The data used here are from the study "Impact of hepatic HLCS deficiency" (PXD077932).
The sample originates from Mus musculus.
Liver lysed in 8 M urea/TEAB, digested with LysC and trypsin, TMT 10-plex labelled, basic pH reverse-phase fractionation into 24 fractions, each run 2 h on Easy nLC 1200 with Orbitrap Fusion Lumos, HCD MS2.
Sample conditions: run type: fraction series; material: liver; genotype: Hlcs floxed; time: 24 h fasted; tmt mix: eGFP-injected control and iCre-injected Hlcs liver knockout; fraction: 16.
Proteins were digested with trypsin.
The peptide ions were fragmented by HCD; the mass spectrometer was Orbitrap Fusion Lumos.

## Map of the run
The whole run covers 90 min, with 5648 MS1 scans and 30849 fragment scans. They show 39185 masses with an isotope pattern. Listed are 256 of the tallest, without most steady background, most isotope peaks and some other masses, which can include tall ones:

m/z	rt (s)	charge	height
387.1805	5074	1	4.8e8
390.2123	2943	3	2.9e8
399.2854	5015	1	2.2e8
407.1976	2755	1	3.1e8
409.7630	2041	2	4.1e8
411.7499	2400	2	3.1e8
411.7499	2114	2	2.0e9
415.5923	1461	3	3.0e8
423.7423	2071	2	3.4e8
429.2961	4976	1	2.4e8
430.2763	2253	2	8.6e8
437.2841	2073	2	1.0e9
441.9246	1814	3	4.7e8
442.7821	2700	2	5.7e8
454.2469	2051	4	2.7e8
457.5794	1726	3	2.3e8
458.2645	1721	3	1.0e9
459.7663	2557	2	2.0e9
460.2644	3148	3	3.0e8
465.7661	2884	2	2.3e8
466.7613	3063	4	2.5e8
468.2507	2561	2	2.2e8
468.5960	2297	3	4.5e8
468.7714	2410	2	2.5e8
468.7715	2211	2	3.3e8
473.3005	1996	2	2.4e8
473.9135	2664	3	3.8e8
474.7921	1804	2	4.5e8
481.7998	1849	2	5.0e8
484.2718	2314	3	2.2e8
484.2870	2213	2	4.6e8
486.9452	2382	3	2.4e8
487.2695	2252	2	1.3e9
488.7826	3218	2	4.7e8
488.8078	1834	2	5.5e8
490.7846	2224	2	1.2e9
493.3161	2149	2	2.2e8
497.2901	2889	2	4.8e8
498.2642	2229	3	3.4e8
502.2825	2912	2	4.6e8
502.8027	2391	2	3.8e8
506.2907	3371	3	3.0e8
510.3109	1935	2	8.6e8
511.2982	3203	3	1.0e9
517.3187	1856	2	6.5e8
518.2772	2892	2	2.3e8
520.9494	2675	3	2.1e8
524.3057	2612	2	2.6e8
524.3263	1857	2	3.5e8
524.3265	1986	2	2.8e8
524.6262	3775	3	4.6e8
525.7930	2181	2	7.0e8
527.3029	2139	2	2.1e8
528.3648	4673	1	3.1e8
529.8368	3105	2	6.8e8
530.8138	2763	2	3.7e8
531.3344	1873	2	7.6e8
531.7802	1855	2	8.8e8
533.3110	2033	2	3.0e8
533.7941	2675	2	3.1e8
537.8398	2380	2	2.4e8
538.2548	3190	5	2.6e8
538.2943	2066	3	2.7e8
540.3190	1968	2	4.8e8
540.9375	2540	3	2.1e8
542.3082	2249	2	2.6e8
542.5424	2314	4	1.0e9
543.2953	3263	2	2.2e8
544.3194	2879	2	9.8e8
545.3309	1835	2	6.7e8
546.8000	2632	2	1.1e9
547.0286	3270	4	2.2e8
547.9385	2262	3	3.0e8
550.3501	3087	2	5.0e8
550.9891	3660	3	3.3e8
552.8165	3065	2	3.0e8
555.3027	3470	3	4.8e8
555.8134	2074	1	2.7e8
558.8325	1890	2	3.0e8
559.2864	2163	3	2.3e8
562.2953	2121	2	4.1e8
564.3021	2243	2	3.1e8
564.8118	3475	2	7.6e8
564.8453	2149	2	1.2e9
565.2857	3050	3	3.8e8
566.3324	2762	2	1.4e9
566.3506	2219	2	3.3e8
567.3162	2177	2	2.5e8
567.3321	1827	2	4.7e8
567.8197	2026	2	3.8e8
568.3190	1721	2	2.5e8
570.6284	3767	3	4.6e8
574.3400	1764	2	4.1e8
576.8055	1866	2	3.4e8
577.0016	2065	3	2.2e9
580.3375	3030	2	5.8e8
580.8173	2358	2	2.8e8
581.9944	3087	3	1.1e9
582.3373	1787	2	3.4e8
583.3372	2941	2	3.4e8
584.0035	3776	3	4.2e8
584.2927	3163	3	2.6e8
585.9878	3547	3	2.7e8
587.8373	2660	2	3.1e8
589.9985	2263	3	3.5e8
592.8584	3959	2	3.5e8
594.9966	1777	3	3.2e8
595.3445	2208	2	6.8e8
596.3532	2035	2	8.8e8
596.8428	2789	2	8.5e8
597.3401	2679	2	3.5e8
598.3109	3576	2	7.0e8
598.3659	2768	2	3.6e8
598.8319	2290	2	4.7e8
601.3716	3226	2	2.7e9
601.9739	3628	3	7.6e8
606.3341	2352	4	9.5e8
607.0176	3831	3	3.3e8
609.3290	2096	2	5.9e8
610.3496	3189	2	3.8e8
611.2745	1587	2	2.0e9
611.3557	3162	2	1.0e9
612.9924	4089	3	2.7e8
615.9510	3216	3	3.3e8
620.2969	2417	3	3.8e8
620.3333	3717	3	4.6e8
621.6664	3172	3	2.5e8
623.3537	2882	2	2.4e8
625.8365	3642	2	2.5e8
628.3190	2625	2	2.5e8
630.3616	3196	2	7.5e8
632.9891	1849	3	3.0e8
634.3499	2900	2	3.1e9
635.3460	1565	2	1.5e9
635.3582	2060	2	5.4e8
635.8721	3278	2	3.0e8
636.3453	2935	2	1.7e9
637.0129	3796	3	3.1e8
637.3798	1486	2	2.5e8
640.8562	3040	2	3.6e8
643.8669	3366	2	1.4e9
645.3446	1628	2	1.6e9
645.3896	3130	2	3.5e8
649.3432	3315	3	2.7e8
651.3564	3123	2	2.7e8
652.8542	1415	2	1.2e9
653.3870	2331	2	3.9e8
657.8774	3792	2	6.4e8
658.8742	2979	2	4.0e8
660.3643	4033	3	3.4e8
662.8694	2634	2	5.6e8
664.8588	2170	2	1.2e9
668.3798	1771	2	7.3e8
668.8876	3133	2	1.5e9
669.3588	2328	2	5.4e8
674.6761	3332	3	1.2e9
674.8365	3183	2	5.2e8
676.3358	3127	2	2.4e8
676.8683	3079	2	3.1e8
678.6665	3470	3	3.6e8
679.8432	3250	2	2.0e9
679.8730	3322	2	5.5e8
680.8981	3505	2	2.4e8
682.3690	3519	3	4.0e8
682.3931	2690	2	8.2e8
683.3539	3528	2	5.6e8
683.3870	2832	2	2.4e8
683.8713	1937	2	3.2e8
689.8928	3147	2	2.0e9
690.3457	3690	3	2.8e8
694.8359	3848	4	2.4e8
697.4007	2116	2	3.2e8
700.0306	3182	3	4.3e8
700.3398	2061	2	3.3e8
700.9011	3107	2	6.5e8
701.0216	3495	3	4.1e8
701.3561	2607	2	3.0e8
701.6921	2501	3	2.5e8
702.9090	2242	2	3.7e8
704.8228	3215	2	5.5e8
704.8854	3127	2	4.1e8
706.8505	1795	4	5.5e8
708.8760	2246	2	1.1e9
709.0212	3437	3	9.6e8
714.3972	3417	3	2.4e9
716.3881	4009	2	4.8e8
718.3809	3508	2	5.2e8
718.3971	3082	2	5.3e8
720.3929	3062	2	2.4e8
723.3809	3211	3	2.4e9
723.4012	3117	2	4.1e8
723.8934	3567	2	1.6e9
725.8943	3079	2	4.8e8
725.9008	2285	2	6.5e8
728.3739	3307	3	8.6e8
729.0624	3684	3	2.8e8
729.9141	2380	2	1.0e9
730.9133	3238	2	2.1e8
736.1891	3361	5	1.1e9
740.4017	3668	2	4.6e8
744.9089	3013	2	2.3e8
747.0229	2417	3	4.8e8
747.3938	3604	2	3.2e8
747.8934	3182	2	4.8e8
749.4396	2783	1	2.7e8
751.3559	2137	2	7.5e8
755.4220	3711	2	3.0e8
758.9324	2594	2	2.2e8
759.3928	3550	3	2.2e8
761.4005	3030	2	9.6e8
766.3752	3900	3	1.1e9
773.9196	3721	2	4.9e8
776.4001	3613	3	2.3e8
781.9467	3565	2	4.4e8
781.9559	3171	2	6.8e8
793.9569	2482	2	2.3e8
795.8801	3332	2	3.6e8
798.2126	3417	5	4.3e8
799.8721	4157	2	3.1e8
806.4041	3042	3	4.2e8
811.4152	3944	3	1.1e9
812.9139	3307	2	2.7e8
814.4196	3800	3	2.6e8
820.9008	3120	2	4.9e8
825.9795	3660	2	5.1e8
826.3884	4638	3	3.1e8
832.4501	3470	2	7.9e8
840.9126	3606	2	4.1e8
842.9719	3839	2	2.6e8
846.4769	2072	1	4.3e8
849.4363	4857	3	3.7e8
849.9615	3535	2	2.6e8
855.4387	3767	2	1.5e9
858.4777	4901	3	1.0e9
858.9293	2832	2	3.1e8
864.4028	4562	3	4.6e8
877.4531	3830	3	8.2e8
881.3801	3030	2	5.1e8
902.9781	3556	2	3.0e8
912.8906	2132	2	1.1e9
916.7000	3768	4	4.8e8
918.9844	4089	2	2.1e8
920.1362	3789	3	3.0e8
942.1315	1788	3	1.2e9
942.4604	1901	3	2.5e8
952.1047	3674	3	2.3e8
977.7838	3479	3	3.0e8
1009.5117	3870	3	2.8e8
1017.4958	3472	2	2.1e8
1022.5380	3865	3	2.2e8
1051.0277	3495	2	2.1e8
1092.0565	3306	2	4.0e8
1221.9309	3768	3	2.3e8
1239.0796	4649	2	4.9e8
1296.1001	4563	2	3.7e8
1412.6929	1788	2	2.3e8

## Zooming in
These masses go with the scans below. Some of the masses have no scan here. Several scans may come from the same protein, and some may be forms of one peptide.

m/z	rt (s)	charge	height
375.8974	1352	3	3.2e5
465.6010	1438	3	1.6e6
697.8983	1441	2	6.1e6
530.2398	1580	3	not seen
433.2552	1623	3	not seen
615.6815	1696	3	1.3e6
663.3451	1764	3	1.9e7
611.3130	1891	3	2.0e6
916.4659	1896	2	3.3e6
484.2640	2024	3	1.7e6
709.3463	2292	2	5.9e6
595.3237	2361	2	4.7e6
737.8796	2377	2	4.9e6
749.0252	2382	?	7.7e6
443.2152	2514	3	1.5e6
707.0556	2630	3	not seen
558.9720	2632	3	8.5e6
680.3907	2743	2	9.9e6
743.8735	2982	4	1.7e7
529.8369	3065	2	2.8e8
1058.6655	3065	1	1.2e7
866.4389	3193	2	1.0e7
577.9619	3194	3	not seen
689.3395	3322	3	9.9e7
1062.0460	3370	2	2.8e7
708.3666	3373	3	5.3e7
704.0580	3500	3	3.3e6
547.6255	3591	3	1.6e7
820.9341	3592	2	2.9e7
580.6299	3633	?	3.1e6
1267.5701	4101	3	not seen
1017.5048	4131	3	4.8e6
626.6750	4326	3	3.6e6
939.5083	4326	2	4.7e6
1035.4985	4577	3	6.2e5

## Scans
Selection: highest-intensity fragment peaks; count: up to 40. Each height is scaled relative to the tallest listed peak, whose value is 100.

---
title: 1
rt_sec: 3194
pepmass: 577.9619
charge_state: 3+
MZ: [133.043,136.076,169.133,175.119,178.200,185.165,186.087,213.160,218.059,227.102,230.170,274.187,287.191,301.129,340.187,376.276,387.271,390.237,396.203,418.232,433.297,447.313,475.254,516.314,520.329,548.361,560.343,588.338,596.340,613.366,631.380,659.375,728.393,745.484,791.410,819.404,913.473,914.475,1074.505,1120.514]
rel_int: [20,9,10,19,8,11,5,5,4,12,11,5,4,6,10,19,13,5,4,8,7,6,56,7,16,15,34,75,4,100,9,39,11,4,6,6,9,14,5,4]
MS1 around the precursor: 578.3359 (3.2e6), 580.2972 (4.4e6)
What it could be:
* [TMT6plex]-GMGLAC[Carbamidomethyl]GQDPELVR [99%]
Interpreted peaks: 175.119 y1, 274.187 y2, 387.271 y3, 516.314 y4, 613.366 y5, 728.393 y6, 913.473 y8, 287.191 b1, 418.232 b2, 475.254 b3, 588.338 b4, 659.375 b5, 819.404 b6, 596.340 y5-NH3, 390.237 a2, 560.343 a4, 631.380 a5, 791.410 a6, 185.165 int. LV-CO, 186.087 int. GQ, 213.160 int. LV, 218.059 int. C[Carbamidomethyl]G, 227.102 int. PE, 340.187 int. PEL, 133.043 immonium C(cam), 230.170 cleaved tag

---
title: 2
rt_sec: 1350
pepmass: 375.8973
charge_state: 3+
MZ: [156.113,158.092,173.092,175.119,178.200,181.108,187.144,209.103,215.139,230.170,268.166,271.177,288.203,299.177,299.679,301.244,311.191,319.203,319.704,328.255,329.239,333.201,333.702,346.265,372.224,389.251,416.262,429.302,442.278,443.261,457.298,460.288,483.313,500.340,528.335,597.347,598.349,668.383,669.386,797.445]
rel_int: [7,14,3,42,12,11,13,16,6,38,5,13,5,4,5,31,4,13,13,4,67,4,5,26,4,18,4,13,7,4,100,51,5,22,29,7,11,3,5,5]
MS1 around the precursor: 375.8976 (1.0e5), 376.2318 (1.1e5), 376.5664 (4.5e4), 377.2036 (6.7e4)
What it could be:
* [TMT6plex]-VQAHATLR picked at isotope +1 [99%]
Interpreted peaks: 175.119 y1, 288.203 y2, 389.251 y3, 460.288 y4, 597.347 y5, 299.177 y5²⁺, 668.383 y6, 329.239 b1, 457.298 b2, 528.335 b3, 333.201 b4²⁺, 158.092 y1-NH3, 271.177 y2-NH3, 372.224 y3-NH3, 442.278 y4-H2O, 443.261 y4-NH3, 301.244 a1, 429.302 a2, 500.340 a3, 173.092 int. AT, 181.108 int. AH-CO, 187.144 int. TL-CO, 209.103 int. AH, 215.139 int. TL, 230.170 cleaved tag, 299.679 y5²⁺+i, 333.702 b4²⁺+i, 598.349 y5+i, 669.386 y6+i

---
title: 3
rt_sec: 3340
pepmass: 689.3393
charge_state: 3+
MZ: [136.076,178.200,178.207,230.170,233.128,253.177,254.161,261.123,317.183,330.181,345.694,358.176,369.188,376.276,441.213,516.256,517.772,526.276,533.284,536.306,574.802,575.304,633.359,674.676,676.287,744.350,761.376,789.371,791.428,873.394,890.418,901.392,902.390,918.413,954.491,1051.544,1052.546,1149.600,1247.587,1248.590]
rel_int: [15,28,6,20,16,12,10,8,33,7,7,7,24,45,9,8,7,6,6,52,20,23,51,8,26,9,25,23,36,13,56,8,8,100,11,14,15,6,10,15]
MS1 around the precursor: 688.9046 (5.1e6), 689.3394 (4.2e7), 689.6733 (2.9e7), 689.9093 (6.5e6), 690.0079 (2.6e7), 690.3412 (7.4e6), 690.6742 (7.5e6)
What it could be: no reliable match

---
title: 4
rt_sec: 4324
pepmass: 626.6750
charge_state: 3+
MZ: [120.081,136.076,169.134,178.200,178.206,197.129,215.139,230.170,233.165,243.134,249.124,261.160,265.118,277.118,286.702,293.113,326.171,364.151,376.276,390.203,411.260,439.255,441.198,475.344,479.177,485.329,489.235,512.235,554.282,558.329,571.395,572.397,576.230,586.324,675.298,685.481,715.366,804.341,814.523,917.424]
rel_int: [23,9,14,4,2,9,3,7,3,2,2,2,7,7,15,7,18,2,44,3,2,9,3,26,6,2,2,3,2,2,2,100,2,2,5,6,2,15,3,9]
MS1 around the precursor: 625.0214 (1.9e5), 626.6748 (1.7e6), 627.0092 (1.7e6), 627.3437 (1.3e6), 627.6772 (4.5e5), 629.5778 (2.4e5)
What it could be:
* YEADPVELFEIPVK[TMT6plex] [99%]
Interpreted peaks: 376.276 y1, 475.344 y2, 572.397 y3, 286.702 y3²⁺, 685.481 y4, 814.523 y5, 293.113 b2, 364.151 b3, 479.177 b4, 576.230 b5, 675.298 b6, 804.341 b7, 917.424 b8, 265.118 a2, 169.134 int. PV-CO, 197.129 int. PV, 215.139 int. EL-CO, 233.165 int. LF-CO, 243.134 int. EL, 249.124 int. FE-CO, 261.160 int. LF, 277.118 int. FE, 326.171 int. PVE, 390.203 int. ELF, 439.255 int. PVEL, 441.198 int. DPVE, 586.324 int. PVELF, 715.366 int. PVELFE, 120.081 immonium F, 136.076 immonium Y, 230.170 cleaved tag

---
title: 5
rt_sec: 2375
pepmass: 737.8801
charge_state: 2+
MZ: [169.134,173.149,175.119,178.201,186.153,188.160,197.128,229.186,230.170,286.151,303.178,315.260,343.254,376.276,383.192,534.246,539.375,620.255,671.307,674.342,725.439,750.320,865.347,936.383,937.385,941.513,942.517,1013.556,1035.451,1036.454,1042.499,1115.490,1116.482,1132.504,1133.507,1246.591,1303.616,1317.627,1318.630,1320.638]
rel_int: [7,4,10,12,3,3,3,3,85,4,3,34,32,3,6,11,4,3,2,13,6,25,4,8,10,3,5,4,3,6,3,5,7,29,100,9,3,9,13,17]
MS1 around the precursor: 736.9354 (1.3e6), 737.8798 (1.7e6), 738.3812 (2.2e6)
What it could be:
* [TMT6plex]-LPVADSEAC[Carbamidomethyl]QR [99%]
Interpreted peaks: 175.119 y1, 303.178 y2, 534.246 y4, 750.320 y6, 865.347 y7, 936.383 y8, 1035.451 y9, 1132.504 y10, 343.254 b1, 539.375 b3, 725.439 b5, 941.513 b7, 286.151 y2-NH3, 315.260 a1, 383.192 int. PVAD, 230.170 cleaved tag

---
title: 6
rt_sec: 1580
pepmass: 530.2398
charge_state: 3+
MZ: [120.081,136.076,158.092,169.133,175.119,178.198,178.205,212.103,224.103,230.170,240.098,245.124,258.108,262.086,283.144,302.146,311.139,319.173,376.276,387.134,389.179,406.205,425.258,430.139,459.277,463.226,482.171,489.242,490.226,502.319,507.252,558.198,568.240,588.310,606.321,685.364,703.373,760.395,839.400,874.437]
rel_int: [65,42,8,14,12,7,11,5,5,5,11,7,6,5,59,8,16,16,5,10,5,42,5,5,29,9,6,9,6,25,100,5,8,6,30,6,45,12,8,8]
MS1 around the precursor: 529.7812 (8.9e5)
What it could be:
* FYEQM[Oxidation]NGPVTSGSR [99%]
Interpreted peaks: 175.119 y1, 319.173 y3, 406.205 y4, 507.252 y5, 606.321 y6, 703.373 y7, 760.395 y8, 874.437 y9, 311.139 b2, 568.240 b4, 158.092 y1-NH3, 245.124 y2-NH3, 302.146 y3-NH3, 389.179 y4-NH3, 489.242 y5-H2O, 490.226 y5-NH3, 588.310 y6-H2O, 685.364 y7-H2O, 283.144 a2, 240.098 int. EQ-H2O, 258.108 int. EQ, 262.086 int. M[Oxidation]N, 120.081 immonium F, 136.076 immonium Y

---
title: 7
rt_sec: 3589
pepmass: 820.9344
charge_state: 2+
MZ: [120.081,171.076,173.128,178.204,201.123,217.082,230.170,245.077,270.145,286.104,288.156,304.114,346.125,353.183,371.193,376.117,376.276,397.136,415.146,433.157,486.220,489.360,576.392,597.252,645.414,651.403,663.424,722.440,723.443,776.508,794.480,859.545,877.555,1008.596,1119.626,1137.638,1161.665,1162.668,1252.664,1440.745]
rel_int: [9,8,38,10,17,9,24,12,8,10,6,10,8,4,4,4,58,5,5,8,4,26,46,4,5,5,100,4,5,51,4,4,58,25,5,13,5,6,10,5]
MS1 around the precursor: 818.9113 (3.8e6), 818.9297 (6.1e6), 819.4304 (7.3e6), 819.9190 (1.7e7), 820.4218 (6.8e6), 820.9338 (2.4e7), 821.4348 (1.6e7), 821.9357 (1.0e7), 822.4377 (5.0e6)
What it could be:
* SLSTDEMTLSSLK[TMT6plex] [99%]
Interpreted peaks: 376.276 y1, 489.360 y2, 576.392 y3, 663.424 y4, 776.508 y5, 877.555 y6, 1008.596 y7, 1137.638 y8, 1252.664 y9, 1440.745 y11, 201.123 b2, 288.156 b3, 645.414 y4-H2O, 859.545 y6-H2O, 1119.626 y8-H2O, 270.145 b3-H2O, 371.193 b4-H2O, 486.220 b5-H2O, 173.128 a2, 217.082 int. TD, 245.077 int. DE, 286.104 int. STD-H2O, 304.114 int. STD, 346.125 int. TDE, 376.117 int. DEM, 433.157 int. STDE, 230.170 cleaved tag

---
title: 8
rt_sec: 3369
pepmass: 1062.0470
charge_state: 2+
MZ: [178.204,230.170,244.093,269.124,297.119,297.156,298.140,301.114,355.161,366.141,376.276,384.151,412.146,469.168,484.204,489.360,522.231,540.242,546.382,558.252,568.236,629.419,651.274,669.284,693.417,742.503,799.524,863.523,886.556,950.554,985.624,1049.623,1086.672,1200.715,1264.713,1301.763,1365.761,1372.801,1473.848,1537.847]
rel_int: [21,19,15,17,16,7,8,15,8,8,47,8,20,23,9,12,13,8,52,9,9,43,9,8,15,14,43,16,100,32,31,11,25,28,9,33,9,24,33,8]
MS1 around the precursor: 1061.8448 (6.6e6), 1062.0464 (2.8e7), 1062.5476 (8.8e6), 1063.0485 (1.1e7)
What it could be:
* EGGADGVTATNTVSGLM[Oxidation]GLK[TMT6plex] [99%]
Interpreted peaks: 376.276 y1, 489.360 y2, 546.382 y3, 693.417 y4, 863.523 y6, 950.554 y7, 1049.623 y8, 1264.713 y10, 1365.761 y11, 1537.847 y13, 244.093 b3, 629.419 y4-CH4SO, 742.503 y5-CH4SO, 799.524 y6-CH4SO, 886.556 y7-CH4SO, 985.624 y8-CH4SO, 1086.672 y9-CH4SO, 1200.715 y10-CH4SO, 1301.763 y11-CH4SO, 1372.801 y12-CH4SO, 1473.848 y13-CH4SO, 297.119 b4-H2O, 412.146 b5-H2O, 469.168 b6-H2O, 568.236 b7-H2O, 669.284 b8-H2O, 301.114 int. GGAD, 230.170 cleaved tag

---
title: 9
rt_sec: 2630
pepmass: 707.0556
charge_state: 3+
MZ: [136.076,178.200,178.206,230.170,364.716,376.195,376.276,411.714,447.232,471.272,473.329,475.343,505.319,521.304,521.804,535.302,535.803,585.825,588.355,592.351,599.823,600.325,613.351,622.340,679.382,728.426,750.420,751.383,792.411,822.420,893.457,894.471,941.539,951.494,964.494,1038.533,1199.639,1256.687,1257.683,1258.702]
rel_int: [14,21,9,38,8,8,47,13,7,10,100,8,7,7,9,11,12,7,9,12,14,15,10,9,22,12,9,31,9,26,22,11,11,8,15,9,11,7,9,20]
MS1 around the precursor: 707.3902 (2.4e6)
What it could be:
* [TMT6plex]-RAAAEVNQEYGLDPK[TMT6plex] [99%]
Interpreted peaks: 376.276 y1, 473.329 y2, 588.355 y3, 728.426 b5, 364.716 b5²⁺, 941.539 b7, 471.272 b7²⁺, 535.302 b8²⁺, 599.823 b9²⁺, 136.076 immonium Y, 230.170 cleaved tag, 535.803 b8²⁺+i, 600.325 b9²⁺+i

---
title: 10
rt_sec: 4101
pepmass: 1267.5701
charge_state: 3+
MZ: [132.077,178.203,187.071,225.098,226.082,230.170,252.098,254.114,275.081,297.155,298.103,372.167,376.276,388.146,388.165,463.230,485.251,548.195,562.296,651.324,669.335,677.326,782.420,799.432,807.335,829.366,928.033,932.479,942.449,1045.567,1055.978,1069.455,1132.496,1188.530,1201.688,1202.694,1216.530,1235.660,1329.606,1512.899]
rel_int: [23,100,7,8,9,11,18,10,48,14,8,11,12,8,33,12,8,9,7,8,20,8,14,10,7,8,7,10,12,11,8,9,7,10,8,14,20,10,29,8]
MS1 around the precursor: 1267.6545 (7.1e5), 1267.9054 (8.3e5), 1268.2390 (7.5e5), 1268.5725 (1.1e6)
What it could be:
* NC[Carbamidomethyl]LC[Carbamidomethyl]PTVSHFIPSSFC[Carbamidomethyl]VEPDIHVDANGIDSVENA [60%]
Interpreted peaks: 275.081 b2, 388.165 b3, 548.195 b4, 1069.455 b9, 1216.530 b10, 1329.606 b11, 187.071 y2-NH3, 1188.530 a10, 372.167 int. SHF, 463.230 int. PDIH, 485.251 int. SHFI, 562.296 int. PDIHV, 669.335 int. PTVSHF, 677.326 int. PDIHVD

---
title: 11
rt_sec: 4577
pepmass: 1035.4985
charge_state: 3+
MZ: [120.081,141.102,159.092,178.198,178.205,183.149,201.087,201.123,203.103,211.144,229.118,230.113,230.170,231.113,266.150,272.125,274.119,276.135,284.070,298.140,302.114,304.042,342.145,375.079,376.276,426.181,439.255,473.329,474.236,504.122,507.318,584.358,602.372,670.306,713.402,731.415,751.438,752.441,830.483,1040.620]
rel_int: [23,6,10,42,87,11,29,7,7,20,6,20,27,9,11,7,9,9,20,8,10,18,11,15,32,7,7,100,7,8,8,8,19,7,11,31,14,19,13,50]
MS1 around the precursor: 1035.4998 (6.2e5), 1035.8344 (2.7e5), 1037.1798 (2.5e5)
What it could be: no confident match

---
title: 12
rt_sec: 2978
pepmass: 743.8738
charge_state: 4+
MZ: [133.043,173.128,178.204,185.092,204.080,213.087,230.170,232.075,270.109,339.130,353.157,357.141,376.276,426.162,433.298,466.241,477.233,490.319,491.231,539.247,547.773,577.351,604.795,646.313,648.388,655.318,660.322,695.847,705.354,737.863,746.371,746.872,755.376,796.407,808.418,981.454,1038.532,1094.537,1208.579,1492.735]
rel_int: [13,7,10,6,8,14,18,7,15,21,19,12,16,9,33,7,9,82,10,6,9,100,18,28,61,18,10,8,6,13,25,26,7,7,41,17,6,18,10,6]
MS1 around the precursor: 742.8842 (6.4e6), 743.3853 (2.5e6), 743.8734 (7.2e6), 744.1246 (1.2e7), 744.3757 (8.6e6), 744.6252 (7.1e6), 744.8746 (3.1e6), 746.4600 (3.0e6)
What it could be:
* TNHIGHTGYLNTVTVSPDGSLC[Carbamidomethyl]ASGGK[TMT6plex] [99%]
Interpreted peaks: 376.276 y1, 433.298 y2, 490.319 y3, 577.351 y4, 648.388 y5, 808.418 y6, 353.157 b3, 466.241 b4, 660.322 b6, 981.454 b9, 491.231 b9²⁺, 1094.537 b10, 547.773 b10²⁺, 1208.579 b11, 604.795 b11²⁺, 655.318 b12²⁺, 755.376 b14²⁺, 646.313 b12-H2O²⁺, 695.847 b13-H2O²⁺, 746.371 b14-H2O²⁺, 185.092 int. SP, 204.080 int. C[Carbamidomethyl]A-CO, 213.087 int. PD, 232.075 int. C[Carbamidomethyl]A, 270.109 int. PDG, 357.141 int. SPDG, 133.043 immonium C(cam), 230.170 cleaved tag, 746.872 b14-H2O²⁺+i

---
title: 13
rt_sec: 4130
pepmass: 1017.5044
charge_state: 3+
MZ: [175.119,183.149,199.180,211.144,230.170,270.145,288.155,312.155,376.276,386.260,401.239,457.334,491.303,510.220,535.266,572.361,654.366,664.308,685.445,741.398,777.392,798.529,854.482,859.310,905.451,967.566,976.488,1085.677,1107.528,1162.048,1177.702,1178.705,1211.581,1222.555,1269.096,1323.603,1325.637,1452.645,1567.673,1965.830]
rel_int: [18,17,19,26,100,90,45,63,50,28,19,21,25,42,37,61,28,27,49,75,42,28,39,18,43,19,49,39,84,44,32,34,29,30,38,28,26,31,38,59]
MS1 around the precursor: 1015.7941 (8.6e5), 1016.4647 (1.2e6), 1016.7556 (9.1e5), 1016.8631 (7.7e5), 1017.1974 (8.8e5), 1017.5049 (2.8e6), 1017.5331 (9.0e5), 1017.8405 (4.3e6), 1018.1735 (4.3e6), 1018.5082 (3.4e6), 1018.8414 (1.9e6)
What it could be:
* SSILLDVK[TMT6plex]PWDDETDMAQLETC[Carbamidomethyl]VR [99%]
Interpreted peaks: 175.119 y1, 535.266 y4, 664.308 y5, 777.392 y6, 905.451 y7, 976.488 y8, 1107.528 y9, 1222.555 y10, 1323.603 y11, 1452.645 y12, 1567.673 y13, 1965.830 y16, 1162.048 y17²⁺, 1211.581 y18²⁺, 1269.096 y19²⁺, 1325.637 y20²⁺, 288.155 b3, 401.239 b4, 1085.677 b8, 270.145 b3-H2O, 457.334 int. VK[TMT6plex], 572.361 int. DVK[TMT6plex], 685.445 int. LDVK[TMT6plex], 230.170 cleaved tag

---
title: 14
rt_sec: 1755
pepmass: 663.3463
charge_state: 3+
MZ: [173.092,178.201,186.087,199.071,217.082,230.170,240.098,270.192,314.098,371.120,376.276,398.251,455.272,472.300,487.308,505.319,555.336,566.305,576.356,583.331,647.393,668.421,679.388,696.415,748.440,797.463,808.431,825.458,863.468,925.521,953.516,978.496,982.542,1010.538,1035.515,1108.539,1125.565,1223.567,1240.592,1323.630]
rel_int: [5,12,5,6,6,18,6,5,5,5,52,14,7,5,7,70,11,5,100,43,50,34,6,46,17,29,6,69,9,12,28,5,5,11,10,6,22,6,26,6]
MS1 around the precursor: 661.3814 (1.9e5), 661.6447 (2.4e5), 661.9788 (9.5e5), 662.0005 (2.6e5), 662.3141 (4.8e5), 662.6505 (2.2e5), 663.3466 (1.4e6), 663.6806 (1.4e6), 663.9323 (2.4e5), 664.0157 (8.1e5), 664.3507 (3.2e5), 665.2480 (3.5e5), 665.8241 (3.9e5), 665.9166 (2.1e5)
What it could be:
* RLQGQLEQGDDTAAEK[TMT6plex] [99%]
Interpreted peaks: 376.276 y1, 505.319 y2, 576.356 y3, 647.393 y4, 748.440 y5, 863.468 y6, 978.496 y7, 1035.515 y8, 270.192 b2, 398.251 b3, 455.272 b4, 583.331 b5, 696.415 b6, 825.458 b7, 953.516 b8, 1010.538 b9, 1125.565 b10, 1240.592 b11, 487.308 y2-H2O, 566.305 b5-NH3, 679.388 b6-NH3, 808.431 b7-NH3, 1108.539 b10-NH3, 1223.567 b11-NH3, 1323.630 b12-H2O, 555.336 a5, 668.421 a6, 797.463 a7, 925.521 a8, 982.542 a9, 173.092 int. TA, 186.087 int. QG, 199.071 int. DT-H2O, 217.082 int. DT, 230.170 cleaved tag

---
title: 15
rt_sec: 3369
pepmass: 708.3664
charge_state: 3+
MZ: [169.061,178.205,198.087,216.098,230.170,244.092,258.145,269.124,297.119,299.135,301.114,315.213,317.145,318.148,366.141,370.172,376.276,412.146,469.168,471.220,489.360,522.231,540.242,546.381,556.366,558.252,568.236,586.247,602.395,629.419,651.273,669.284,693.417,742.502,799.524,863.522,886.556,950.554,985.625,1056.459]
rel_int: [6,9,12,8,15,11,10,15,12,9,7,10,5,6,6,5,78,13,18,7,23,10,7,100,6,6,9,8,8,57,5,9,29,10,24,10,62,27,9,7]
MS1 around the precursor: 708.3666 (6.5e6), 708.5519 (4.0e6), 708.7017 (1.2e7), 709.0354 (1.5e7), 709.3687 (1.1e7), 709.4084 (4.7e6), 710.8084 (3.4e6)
Same neutral mass as scan 8, at another charge and at about the same time. Recurring here: scan 8's b3, y1, y2, y3, y4, y6 and y7.
What it could be:
* EGGADGVTATNTVSGLM[Oxidation]GLK[TMT6plex] [90%]
Interpreted peaks: 376.276 y1, 489.360 y2, 546.381 y3, 693.417 y4, 863.522 y6, 950.554 y7, 244.092 b3, 586.247 b7, 629.419 y4-CH4SO, 742.502 y5-CH4SO, 799.524 y6-CH4SO, 886.556 y7-CH4SO, 985.625 y8-CH4SO, 169.061 b2-H2O, 297.119 b4-H2O, 412.146 b5-H2O, 469.168 b6-H2O, 568.236 b7-H2O, 669.284 b8-H2O, 1056.459 b12-H2O, 216.098 a3, 558.252 a7, 258.145 int. GVT, 299.135 int. TNT-H2O, 301.114 int. GGAD, 317.145 int. TNT, 318.148 int. GLM[Oxidation], 230.170 cleaved tag

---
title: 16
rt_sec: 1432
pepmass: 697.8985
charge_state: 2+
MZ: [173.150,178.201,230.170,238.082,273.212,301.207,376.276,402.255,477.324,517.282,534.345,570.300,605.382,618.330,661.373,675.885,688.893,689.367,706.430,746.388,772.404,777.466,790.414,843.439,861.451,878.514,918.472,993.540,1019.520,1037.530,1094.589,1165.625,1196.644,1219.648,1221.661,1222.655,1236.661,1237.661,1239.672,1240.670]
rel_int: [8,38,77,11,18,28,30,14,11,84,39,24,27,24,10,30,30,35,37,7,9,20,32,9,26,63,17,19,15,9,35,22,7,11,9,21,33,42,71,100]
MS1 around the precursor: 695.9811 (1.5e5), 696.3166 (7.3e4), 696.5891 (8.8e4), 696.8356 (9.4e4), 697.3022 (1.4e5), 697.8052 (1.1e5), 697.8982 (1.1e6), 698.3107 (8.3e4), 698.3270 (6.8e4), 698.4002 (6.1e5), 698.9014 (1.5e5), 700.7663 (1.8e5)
What it could be:
* [TMT6plex]-ATDTATAGTK[TMT6plex] [99%]
Interpreted peaks: 376.276 y1, 477.324 y2, 534.345 y3, 605.382 y4, 706.430 y5, 777.466 y6, 878.514 y7, 993.540 y8, 1094.589 y9, 301.207 b1, 402.255 b2, 517.282 b3, 618.330 b4, 689.367 b5, 790.414 b6, 861.451 b7, 918.472 b8, 1019.520 b9, 772.404 b6-H2O, 843.439 b7-H2O, 273.212 a1, 661.373 a5, 688.893 parent-H2O²⁺, 230.170 cleaved tag

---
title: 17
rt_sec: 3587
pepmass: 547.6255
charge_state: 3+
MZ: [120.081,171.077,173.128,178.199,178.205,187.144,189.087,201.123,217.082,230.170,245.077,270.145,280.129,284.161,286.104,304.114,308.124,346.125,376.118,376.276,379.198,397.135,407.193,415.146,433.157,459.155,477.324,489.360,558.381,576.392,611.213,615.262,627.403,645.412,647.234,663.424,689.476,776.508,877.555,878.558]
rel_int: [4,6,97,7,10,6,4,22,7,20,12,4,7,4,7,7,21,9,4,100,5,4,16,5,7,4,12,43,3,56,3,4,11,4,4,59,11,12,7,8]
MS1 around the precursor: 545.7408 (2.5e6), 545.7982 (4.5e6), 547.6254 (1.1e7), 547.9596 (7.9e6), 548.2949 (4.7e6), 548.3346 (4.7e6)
Same neutral mass as scan 7, at another charge and at about the same time. Shared peaks include that scan's b2, y1, y2, y3, y4, y5 and y6.
What it could be:
* SLSTDEMTLSSLK[TMT6plex] [99%]
Interpreted peaks: 376.276 y1, 489.360 y2, 576.392 y3, 663.424 y4, 776.508 y5, 877.555 y6, 201.123 b2, 558.381 y3-H2O, 645.412 y4-H2O, 270.145 b3-H2O, 615.262 b6-H2O, 173.128 a2, 171.077 int. ST-H2O, 189.087 int. ST, 217.082 int. TD, 245.077 int. DE, 286.104 int. STD-H2O, 304.114 int. STD, 346.125 int. TDE, 376.118 int. DEM, 433.157 int. STDE, 230.170 cleaved tag

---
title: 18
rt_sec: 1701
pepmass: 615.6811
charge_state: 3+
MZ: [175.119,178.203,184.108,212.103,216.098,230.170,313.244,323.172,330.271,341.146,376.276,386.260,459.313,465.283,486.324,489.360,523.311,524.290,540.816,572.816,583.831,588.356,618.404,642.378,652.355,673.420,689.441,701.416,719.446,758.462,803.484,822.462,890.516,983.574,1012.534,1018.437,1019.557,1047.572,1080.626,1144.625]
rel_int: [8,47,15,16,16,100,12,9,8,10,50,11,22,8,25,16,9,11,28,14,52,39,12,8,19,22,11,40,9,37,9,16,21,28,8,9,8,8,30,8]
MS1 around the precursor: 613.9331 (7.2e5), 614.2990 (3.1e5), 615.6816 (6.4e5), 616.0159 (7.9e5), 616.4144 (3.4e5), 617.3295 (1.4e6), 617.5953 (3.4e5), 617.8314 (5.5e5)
What it could be:
* SQQK[TMT6plex]PPQGIEM[Oxidation]K[TMT6plex] [99%]
Interpreted peaks: 376.276 y1, 523.311 y2, 652.355 y3, 822.462 y5, 1047.572 y7, 524.290 y7²⁺, 1144.625 y8, 572.816 y8²⁺, 216.098 b2, 701.416 b4, 459.313 y2-CH4SO, 588.356 y3-CH4SO, 758.462 y5-CH4SO, 983.574 y7-CH4SO, 1080.626 y8-CH4SO, 540.816 y8-CH4SO²⁺, 673.420 a4, 323.172 int. PPQ, 230.170 cleaved tag

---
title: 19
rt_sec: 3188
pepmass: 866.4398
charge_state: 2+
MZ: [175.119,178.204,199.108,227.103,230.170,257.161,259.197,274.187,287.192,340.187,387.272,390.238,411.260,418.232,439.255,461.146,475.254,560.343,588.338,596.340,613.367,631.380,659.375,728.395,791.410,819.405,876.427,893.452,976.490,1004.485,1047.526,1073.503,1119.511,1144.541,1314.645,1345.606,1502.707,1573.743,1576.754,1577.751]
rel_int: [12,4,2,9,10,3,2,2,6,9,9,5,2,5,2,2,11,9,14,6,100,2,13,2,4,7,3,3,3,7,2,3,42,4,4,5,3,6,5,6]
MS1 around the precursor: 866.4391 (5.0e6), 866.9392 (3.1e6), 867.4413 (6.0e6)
Same neutral mass as scan 1, in a different charge state and at about the same time. Shared peaks include scan 1's b4, b5, b6, y1, y2, y3, y5 and y6.
What it could be:
* [TMT6plex]-GMGLAC[Carbamidomethyl]GQDPELVR [99%]
Interpreted peaks: 175.119 y1, 274.187 y2, 387.272 y3, 613.367 y5, 728.395 y6, 1073.503 y9, 1144.541 y10, 1314.645 y12, 287.192 b1, 418.232 b2, 475.254 b3, 588.338 b4, 659.375 b5, 819.405 b6, 876.427 b7, 1004.485 b8, 1119.511 b9, 1345.606 b11, 257.161 y2-NH3, 596.340 y5-NH3, 259.197 a1, 390.238 a2, 560.343 a4, 631.380 a5, 791.410 a6, 976.490 a8, 199.108 int. PE-CO, 227.103 int. PE, 340.187 int. PEL, 439.255 int. PELV, 461.146 int. C[Carbamidomethyl]GQD, 230.170 cleaved tag

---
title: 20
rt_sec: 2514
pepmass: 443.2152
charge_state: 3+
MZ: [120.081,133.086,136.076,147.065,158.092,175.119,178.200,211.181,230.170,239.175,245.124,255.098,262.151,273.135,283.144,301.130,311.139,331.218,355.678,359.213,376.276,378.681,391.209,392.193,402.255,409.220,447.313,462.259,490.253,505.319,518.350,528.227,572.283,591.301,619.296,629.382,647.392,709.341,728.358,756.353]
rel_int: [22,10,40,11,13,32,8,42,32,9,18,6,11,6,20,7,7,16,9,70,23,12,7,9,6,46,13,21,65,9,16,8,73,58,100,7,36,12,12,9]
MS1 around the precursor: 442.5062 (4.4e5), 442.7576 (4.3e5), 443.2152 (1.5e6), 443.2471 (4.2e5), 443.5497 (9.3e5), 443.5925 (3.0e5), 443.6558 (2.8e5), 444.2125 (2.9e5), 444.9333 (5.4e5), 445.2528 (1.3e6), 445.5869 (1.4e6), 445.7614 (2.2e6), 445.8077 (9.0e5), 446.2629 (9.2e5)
What it could be:
* [TMT6plex]-EMEHYFSR [99%]
Interpreted peaks: 175.119 y1, 262.151 y2, 409.220 y3, 572.283 y4, 709.341 y5, 359.213 b1, 490.253 b2, 619.296 b3, 756.353 b4, 378.681 b4²⁺, 158.092 y1-NH3, 245.124 y2-NH3, 391.209 y3-H2O, 392.193 y3-NH3, 331.218 a1, 462.259 a2, 591.301 a3, 728.358 a4, 273.135 int. HY-CO, 283.144 int. YF-CO, 301.130 int. HY, 311.139 int. YF, 120.081 immonium F, 136.076 immonium Y, 230.170 cleaved tag

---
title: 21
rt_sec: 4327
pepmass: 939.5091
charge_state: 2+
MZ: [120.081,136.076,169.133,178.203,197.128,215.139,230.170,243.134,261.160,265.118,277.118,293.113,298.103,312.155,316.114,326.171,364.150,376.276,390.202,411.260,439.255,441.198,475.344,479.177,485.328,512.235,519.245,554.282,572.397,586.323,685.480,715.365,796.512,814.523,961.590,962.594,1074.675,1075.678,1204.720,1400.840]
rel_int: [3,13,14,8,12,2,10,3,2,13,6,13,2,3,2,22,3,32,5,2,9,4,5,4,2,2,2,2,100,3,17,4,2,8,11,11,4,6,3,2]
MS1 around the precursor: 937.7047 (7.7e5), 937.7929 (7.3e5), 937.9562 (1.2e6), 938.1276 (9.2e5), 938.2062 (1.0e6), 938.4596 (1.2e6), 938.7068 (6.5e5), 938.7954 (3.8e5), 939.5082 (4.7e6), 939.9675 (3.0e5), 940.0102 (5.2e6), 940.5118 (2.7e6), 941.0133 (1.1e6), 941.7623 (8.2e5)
Same neutral mass as scan 4, at another charge and at about the same time. Recurring here: that scan's b2, b3, b4, y1, y2, y3, y4 and y5.
What it could be:
* YEADPVELFEIPVK[TMT6plex] [99%]
Interpreted peaks: 376.276 y1, 475.344 y2, 572.397 y3, 685.480 y4, 814.523 y5, 961.590 y6, 1074.675 y7, 293.113 b2, 364.150 b3, 479.177 b4, 796.512 y5-H2O, 265.118 a2, 169.133 int. PV-CO, 197.128 int. PV, 215.139 int. EL-CO, 243.134 int. EL, 261.160 int. LF, 277.118 int. FE, 298.103 int. EAD-H2O, 312.155 int. DPV, 316.114 int. EAD, 326.171 int. PVE, 390.202 int. ELF, 439.255 int. PVEL, 441.198 int. DPVE, 519.245 int. ELFE, 586.323 int. PVELF, 715.365 int. PVELFE, 120.081 immonium F, 136.076 immonium Y, 230.170 cleaved tag, 962.594 y6+i

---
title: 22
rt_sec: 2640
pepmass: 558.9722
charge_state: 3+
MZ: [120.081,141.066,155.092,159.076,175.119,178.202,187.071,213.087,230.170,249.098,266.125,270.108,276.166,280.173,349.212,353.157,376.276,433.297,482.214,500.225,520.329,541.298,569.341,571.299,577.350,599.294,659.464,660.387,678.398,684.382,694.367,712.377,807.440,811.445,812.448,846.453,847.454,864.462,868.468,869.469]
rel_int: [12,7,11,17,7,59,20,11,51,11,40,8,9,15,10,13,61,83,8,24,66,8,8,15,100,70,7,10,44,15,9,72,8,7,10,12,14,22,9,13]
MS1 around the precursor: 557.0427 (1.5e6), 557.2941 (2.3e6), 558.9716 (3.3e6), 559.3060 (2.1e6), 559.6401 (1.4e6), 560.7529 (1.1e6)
What it could be:
* HQSFVLVGETGSGK[TMT6plex] [99%]
Interpreted peaks: 376.276 y1, 433.297 y2, 520.329 y3, 577.350 y4, 678.398 y5, 807.440 y6, 864.462 y7, 266.125 b2, 353.157 b3, 500.225 b4, 599.294 b5, 712.377 b6, 811.445 b7, 868.468 b8, 280.173 y4-H2O²⁺, 660.387 y5-H2O, 846.453 y7-H2O, 249.098 b2-NH3, 482.214 b4-H2O, 694.367 b6-H2O, 571.299 a5, 684.382 a6, 141.066 int. TG-H2O, 159.076 int. TG, 187.071 int. GE, 120.081 immonium F, 230.170 cleaved tag

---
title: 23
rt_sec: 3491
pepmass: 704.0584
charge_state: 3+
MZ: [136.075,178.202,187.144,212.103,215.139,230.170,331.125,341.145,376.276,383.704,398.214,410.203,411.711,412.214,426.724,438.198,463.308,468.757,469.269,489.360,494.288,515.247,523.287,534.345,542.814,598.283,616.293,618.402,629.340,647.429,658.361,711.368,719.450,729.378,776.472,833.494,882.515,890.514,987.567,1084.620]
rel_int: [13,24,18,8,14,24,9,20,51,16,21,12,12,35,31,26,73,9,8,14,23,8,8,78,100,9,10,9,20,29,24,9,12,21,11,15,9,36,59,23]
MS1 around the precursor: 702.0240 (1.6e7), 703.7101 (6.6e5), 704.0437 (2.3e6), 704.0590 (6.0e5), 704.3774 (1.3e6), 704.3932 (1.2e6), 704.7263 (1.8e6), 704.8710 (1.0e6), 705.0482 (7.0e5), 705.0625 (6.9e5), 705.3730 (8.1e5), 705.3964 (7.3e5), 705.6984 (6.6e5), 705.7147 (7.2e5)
What it could be:
* TLASENIPSLPPGGELASK[TMT6plex] [99%]
Interpreted peaks: 376.276 y1, 463.308 y2, 534.345 y3, 647.429 y4, 776.472 y5, 833.494 y6, 890.514 y7, 987.567 y8, 494.288 y8²⁺, 1084.620 y9, 542.814 y9²⁺, 215.139 b2, 616.293 b6, 729.378 b7, 598.283 b6-H2O, 711.368 b7-H2O, 187.144 a2, 212.103 int. PGG, 331.125 int. SEN, 341.145 int. PGGE, 438.198 int. PPGGE, 230.170 cleaved tag

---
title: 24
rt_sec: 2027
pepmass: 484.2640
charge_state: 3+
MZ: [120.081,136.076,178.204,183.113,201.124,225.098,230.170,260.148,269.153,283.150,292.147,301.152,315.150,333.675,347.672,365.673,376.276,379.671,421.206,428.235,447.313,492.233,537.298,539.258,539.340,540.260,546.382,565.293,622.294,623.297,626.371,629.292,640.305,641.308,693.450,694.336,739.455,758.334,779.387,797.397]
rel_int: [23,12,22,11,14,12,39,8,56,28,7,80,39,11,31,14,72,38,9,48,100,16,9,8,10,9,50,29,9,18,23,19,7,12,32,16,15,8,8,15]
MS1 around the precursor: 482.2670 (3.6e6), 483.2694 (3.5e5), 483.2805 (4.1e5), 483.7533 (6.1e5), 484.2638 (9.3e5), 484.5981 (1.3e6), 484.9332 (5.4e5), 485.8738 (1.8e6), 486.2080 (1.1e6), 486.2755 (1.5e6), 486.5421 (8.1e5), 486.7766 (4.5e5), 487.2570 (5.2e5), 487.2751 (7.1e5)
What it could be:
* [TMT6plex]-M[Oxidation]DHEFVAK[TMT6plex] [99%]
Interpreted peaks: 376.276 y1, 447.313 y2, 546.382 y3, 693.450 y4, 492.233 b2, 629.292 b3, 315.150 b3²⁺, 758.334 b4, 379.671 b4²⁺, 428.235 b2-CH4SO, 565.293 b3-CH4SO, 694.336 b4-CH4SO, 120.081 immonium F, 230.170 cleaved tag

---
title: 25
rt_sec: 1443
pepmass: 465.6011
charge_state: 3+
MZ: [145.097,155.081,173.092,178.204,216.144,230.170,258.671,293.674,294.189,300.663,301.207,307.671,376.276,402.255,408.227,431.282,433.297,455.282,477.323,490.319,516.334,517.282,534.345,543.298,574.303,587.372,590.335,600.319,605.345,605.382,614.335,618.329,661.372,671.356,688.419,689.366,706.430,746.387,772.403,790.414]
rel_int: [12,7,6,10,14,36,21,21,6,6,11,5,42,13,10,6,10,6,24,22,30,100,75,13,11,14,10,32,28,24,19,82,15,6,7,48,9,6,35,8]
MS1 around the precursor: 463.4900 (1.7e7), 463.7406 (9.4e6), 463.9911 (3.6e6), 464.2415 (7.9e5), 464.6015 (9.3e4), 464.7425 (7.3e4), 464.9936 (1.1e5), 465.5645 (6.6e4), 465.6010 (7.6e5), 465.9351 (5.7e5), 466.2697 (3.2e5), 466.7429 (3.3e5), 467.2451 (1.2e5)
Same neutral mass as scan 16, in a different charge state and at about the same time. Recurring here: scan 16's b4, b5, b6, y1, y2, y3, y4 and y5.
What it could be:
* [TMT6plex]-ATDTATAGTK[TMT6plex] [99%]
Interpreted peaks: 376.276 y1, 477.323 y2, 534.345 y3, 605.382 y4, 706.430 y5, 301.207 b1, 402.255 b2, 517.282 b3, 618.329 b4, 689.366 b5, 790.414 b6, 516.334 y3-H2O, 258.671 y3-H2O²⁺, 587.372 y4-H2O, 294.189 y4-H2O²⁺, 688.419 y5-H2O, 600.319 b4-H2O, 671.356 b5-H2O, 772.403 b6-H2O, 590.335 a4, 661.372 a5, 145.097 int. TA-CO, 155.081 int. TA-H2O, 173.092 int. TA, 230.170 cleaved tag

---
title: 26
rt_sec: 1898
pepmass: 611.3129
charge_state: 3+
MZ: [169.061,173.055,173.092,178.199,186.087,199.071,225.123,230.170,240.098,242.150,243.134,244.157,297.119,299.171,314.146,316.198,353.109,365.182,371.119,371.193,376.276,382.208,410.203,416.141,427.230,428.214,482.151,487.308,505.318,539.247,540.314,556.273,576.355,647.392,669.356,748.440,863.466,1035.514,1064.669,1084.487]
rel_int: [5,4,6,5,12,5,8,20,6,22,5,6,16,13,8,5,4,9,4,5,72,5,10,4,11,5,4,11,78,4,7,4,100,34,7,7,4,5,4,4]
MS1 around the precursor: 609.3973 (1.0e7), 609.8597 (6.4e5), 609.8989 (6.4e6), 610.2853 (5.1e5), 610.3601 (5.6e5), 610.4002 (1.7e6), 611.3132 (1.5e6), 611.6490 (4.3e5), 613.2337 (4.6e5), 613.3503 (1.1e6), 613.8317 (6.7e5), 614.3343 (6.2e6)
Compared with scan 14, this peptide measures about 156.10 Da lighter. Shared peaks include scan 14's y1, y2, y3, y4, y5, y6 and y8. Shifted by that mass: scan 14's b3 to 242.150 (b2 here), b4 to 299.171 (b3 here), b5 to 427.230 (b4 here), b6 to 540.314 (b5 here), b7 to 669.356 (b6 here).
What it could be:
* LQGQLEQGDDTAAEK[TMT6plex] [99%]
Interpreted peaks: 376.276 y1, 505.318 y2, 576.355 y3, 647.392 y4, 748.440 y5, 863.466 y6, 1035.514 y8, 242.150 b2, 299.171 b3, 427.230 b4, 540.314 b5, 669.356 b6, 1084.487 b10, 487.308 y2-H2O, 244.157 y2-H2O²⁺, 225.123 b2-NH3, 410.203 b4-NH3, 173.055 int. GD, 173.092 int. TA, 186.087 int. QG, 243.134 int. LE, 314.146 int. QGQ, 371.193 int. QLE, 416.141 int. QGDD, 428.214 int. GQLE, 230.170 cleaved tag

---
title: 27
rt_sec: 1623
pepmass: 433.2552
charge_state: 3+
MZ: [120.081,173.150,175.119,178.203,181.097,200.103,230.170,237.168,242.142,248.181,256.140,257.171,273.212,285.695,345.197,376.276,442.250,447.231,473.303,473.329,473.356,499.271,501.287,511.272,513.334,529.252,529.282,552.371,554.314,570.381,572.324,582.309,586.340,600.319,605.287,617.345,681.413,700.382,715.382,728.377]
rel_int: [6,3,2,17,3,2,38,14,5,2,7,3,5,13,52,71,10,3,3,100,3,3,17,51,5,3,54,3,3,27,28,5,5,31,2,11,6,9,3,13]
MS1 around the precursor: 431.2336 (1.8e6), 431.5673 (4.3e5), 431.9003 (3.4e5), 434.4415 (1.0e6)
What it could be:
* [TMT6plex]-DPSAQPPK[TMT6plex] [99%]
Interpreted peaks: 376.276 y1, 473.329 y2, 237.168 y2²⁺, 570.381 y3, 285.695 y3²⁺, 345.197 b1, 442.250 b2, 529.282 b3, 600.319 b4, 728.377 b5, 552.371 y3-H2O, 681.413 y4-NH3, 511.272 b3-H2O, 582.309 b4-H2O, 501.287 a3, 572.324 a4, 700.382 a5, 200.103 int. AQ, 230.170 cleaved tag

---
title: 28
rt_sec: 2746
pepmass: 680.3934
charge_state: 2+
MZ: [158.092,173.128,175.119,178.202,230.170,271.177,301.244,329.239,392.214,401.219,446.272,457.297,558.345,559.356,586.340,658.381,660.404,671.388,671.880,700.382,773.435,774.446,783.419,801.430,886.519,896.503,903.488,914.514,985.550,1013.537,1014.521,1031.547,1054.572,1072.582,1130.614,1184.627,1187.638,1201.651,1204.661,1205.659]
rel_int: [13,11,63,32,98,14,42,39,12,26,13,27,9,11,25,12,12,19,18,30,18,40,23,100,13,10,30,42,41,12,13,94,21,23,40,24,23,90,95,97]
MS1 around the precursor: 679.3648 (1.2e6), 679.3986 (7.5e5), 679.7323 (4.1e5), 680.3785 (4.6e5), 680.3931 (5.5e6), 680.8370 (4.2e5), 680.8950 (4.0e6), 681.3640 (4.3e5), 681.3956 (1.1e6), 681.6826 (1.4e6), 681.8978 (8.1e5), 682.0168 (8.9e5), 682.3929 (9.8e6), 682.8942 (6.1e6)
What it could be:
* [TMT6plex]-VQENTIASLR [99%]
Interpreted peaks: 175.119 y1, 446.272 y4, 559.356 y5, 660.404 y6, 774.446 y7, 903.488 y8, 1031.547 y9, 329.239 b1, 457.297 b2, 586.340 b3, 700.382 b4, 801.430 b5, 914.514 b6, 985.550 b7, 1072.582 b8, 158.092 y1-NH3, 271.177 y2-NH3, 1013.537 y9-H2O, 1014.521 y9-NH3, 783.419 b5-H2O, 896.503 b6-H2O, 1054.572 b8-H2O, 301.244 a1, 558.345 a3, 773.435 a5, 886.519 a6, 671.388 parent-H2O²⁺, 671.880 parent-NH3²⁺, 230.170 cleaved tag

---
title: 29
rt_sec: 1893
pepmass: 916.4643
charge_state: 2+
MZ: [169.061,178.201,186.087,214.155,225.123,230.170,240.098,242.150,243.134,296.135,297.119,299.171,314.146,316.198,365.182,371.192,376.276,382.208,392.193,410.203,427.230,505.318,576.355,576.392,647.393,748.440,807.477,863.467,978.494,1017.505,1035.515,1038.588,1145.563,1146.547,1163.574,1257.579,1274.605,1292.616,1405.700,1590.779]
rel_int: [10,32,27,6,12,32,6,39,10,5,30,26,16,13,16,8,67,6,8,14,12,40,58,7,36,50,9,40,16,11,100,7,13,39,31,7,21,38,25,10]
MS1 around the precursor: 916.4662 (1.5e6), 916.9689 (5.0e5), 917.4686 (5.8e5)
The same neutral mass as scan 26, at another charge and at about the same time. Shared peaks include scan 26's b4, y1, y2, y3, y4, y5, y6 and y8.
What it could be:
* LQGQLEQGDDTAAEK[TMT6plex] [99%]
Interpreted peaks: 376.276 y1, 505.318 y2, 576.355 y3, 647.393 y4, 748.440 y5, 863.467 y6, 978.494 y7, 1035.515 y8, 1163.574 y9, 1292.616 y10, 1405.700 y11, 1590.779 y13, 242.150 b2, 299.171 b3, 427.230 b4, 1017.505 y8-H2O, 1145.563 y9-H2O, 1146.547 y9-NH3, 1274.605 y10-H2O, 225.123 b2-NH3, 410.203 b4-NH3, 214.155 a2, 186.087 int. QG, 243.134 int. LE, 314.146 int. QGQ, 371.192 int. QLE, 230.170 cleaved tag

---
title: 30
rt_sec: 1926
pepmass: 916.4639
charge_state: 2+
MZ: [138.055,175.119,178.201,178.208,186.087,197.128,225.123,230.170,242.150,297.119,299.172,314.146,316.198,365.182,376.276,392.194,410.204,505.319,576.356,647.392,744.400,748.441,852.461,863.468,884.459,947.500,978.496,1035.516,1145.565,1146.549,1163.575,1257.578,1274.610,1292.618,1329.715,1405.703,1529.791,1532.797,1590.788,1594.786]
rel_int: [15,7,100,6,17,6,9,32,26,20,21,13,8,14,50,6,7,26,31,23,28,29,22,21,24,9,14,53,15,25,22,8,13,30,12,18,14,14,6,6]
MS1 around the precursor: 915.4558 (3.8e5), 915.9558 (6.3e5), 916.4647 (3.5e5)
The same precursor as scan 29. Recurring here: scan 29's y5, y6, y7, y8, y9, y10, y11 and y13.
What it could be:
* LQGQLEQGDDTAAEK[TMT6plex] [99%]
Interpreted peaks: 376.276 y1, 505.319 y2, 576.356 y3, 647.392 y4, 748.441 y5, 863.468 y6, 978.496 y7, 1035.516 y8, 1163.575 y9, 1292.618 y10, 1405.703 y11, 1590.788 y13, 242.150 b2, 299.172 b3, 1145.565 y9-H2O, 1146.549 y9-NH3, 1274.610 y10-H2O, 225.123 b2-NH3, 410.204 b4-NH3, 186.087 int. QG, 314.146 int. QGQ, 230.170 cleaved tag

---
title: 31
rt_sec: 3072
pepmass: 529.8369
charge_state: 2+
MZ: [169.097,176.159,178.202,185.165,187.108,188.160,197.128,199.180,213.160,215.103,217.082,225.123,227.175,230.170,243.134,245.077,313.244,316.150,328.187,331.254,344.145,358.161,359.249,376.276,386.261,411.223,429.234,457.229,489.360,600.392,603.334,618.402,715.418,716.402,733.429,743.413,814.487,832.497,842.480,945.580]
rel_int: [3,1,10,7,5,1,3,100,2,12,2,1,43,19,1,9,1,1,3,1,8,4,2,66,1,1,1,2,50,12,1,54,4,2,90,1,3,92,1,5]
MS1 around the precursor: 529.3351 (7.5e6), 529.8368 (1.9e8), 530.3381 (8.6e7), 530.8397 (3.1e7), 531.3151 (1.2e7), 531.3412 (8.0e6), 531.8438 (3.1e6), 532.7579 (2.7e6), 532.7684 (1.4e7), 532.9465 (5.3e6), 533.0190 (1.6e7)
What it could be:
* IIVDELK[TMT6plex] [99%]
Interpreted peaks: 376.276 y1, 489.360 y2, 618.402 y3, 733.429 y4, 832.497 y5, 945.580 y6, 227.175 b2, 359.249 y1-NH3, 600.392 y3-H2O, 715.418 y4-H2O, 716.402 y4-NH3, 814.487 y5-H2O, 199.180 a2, 185.165 int. IV-CO, 187.108 int. VD-CO, 213.160 int. IV, 215.103 int. VD, 217.082 int. DE-CO, 225.123 int. EL-H2O, 243.134 int. EL, 245.077 int. DE, 328.187 int. IVD, 344.145 int. VDE, 358.161 int. DEL, 457.229 int. IVDE, 230.170 cleaved tag

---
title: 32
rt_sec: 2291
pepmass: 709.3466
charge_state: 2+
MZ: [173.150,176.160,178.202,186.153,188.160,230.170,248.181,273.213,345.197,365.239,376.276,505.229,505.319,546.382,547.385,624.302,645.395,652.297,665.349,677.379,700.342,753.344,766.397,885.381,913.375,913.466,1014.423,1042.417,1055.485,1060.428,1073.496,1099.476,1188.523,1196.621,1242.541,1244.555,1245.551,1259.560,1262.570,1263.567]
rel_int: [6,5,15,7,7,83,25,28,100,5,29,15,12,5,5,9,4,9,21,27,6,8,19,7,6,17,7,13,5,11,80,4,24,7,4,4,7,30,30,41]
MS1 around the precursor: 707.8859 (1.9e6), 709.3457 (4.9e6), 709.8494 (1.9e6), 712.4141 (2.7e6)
What it could be:
* [TMT6plex]-N[Deamidated]C[Carbamidomethyl]FTC[Carbamidomethyl]EK[TMT6plex] [99%]
Interpreted peaks: 376.276 y1, 505.319 y2, 665.349 y3, 766.397 y4, 913.466 y5, 1073.496 y6, 345.197 b1, 505.229 b2, 652.297 b3, 753.344 b4, 913.375 b5, 1042.417 b6, 1055.485 y6-H2O, 624.302 a3, 885.381 a5, 1014.423 a6, 700.342 parent-H2O²⁺, 230.170 cleaved tag

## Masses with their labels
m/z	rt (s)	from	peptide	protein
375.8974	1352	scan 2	[TMT6plex]-VQAHATLR picked at isotope +1	Dpyd
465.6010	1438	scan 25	[TMT6plex]-ATDTATAGTK[TMT6plex]	Zc3h18
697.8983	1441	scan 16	[TMT6plex]-ATDTATAGTK[TMT6plex]	Zc3h18
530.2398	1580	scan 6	FYEQM[Oxidation]NGPVTSGSR	Eef1d
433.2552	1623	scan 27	[TMT6plex]-DPSAQPPK[TMT6plex]	Zc3h18
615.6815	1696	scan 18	SQQK[TMT6plex]PPQGIEM[Oxidation]K[TMT6plex]	Pgm3
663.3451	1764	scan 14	RLQGQLEQGDDTAAEK[TMT6plex]	Abcf1
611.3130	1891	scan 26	LQGQLEQGDDTAAEK[TMT6plex]	Abcf1
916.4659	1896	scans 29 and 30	LQGQLEQGDDTAAEK[TMT6plex]	Abcf1
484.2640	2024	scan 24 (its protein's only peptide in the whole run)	[TMT6plex]-M[Oxidation]DHEFVAK[TMT6plex]	Med18 (rests on one peptide)
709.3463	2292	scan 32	[TMT6plex]-N[Deamidated]C[Carbamidomethyl]FTC[Carbamidomethyl]EK[TMT6plex]	Dpyd
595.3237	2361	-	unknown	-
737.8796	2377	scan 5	[TMT6plex]-LPVADSEAC[Carbamidomethyl]QR	C1ra
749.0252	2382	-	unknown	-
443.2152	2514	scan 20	[TMT6plex]-EMEHYFSR	Pgm3
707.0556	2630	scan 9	[TMT6plex]-RAAAEVNQEYGLDPK[TMT6plex]	Fh
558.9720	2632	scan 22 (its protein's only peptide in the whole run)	HQSFVLVGETGSGK[TMT6plex]	Dhx15 (rests on one peptide)
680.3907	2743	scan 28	[TMT6plex]-VQENTIASLR	Gpcpd1
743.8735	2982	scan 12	TNHIGHTGYLNTVTVSPDGSLC[Carbamidomethyl]ASGGK[TMT6plex]	Rack1
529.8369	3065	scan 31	IIVDELK[TMT6plex]	Rack1 (or a close relative)
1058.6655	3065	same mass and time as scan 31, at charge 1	IIVDELK[TMT6plex]	Rack1 (or a close relative)
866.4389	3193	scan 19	[TMT6plex]-GMGLAC[Carbamidomethyl]GQDPELVR	Dpyd
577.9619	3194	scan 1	[TMT6plex]-GMGLAC[Carbamidomethyl]GQDPELVR	Dpyd
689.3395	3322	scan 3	unknown	-
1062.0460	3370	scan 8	EGGADGVTATNTVSGLM[Oxidation]GLK[TMT6plex]	Dpyd
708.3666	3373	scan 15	EGGADGVTATNTVSGLM[Oxidation]GLK[TMT6plex]	Dpyd
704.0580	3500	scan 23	TLASENIPSLPPGGELASK[TMT6plex]	Ppm1a
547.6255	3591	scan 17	SLSTDEMTLSSLK[TMT6plex]	Dpyd
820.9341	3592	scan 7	SLSTDEMTLSSLK[TMT6plex]	Dpyd
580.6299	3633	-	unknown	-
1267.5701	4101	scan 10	NC[Carbamidomethyl]LC[Carbamidomethyl]PTVSHFIPSSFC[Carbamidomethyl]VEPDIHVDANGIDSVENA (uncertain)	Gpcpd1, if the peptide is right
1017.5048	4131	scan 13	SSILLDVK[TMT6plex]PWDDETDMAQLETC[Carbamidomethyl]VR	Eef1d
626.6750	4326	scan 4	YEADPVELFEIPVK[TMT6plex]	Gpcpd1
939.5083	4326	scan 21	YEADPVELFEIPVK[TMT6plex]	Gpcpd1
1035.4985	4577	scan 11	unknown	-

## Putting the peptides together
- Scans 1, 2, 7, 8, 15, 17, 19 and 32: 5 peptides of Dihydropyrimidine dehydrogenase [NADP(+)] (Dpyd, Q8CHR6). These scans cover residues 22-29, 48-54, 260-272, 679-692 and 726-745 of its 1025 residues.
- Scans 4, 21 and 28: 2 peptides of Glycerophosphocholine phosphodiesterase GPCPD1 (Gpcpd1, Q8C0L9). These scans cover residues 341-350 and 388-401 of its 675 residues. Scan 10 may belong here too.
- Scans 6 and 13: 2 peptides of Elongation factor 1-delta (Eef1d, P57776). These scans cover residues 25-38 and 196-219 of its 281 residues.
- Scans 12 and 31: 2 peptides of Small ribosomal subunit protein RACK1 (Rack1, P68040). These scans cover residues 186-212 and 265-271 of its 317 residues. 1 of the peptides could also come from a close relative.
- Scans 14, 26, 29 and 30: 2 peptides of ATP-binding cassette sub-family F member 1 (Abcf1, Q6P542). These scans cover residues 388-403 of its 837 residues.
- Scans 16, 25 and 27: 2 peptides of Zinc finger CCCH domain-containing protein 18 (Zc3h18, Q0P678). These scans cover residues 769-776 and 904-913 of its 948 residues.
- Scans 18 and 20: 2 peptides of Phosphoacetylglucosamine mutase (Pgm3, Q9CYR6). These scans cover residues 223-230 and 256-267 of its 542 residues.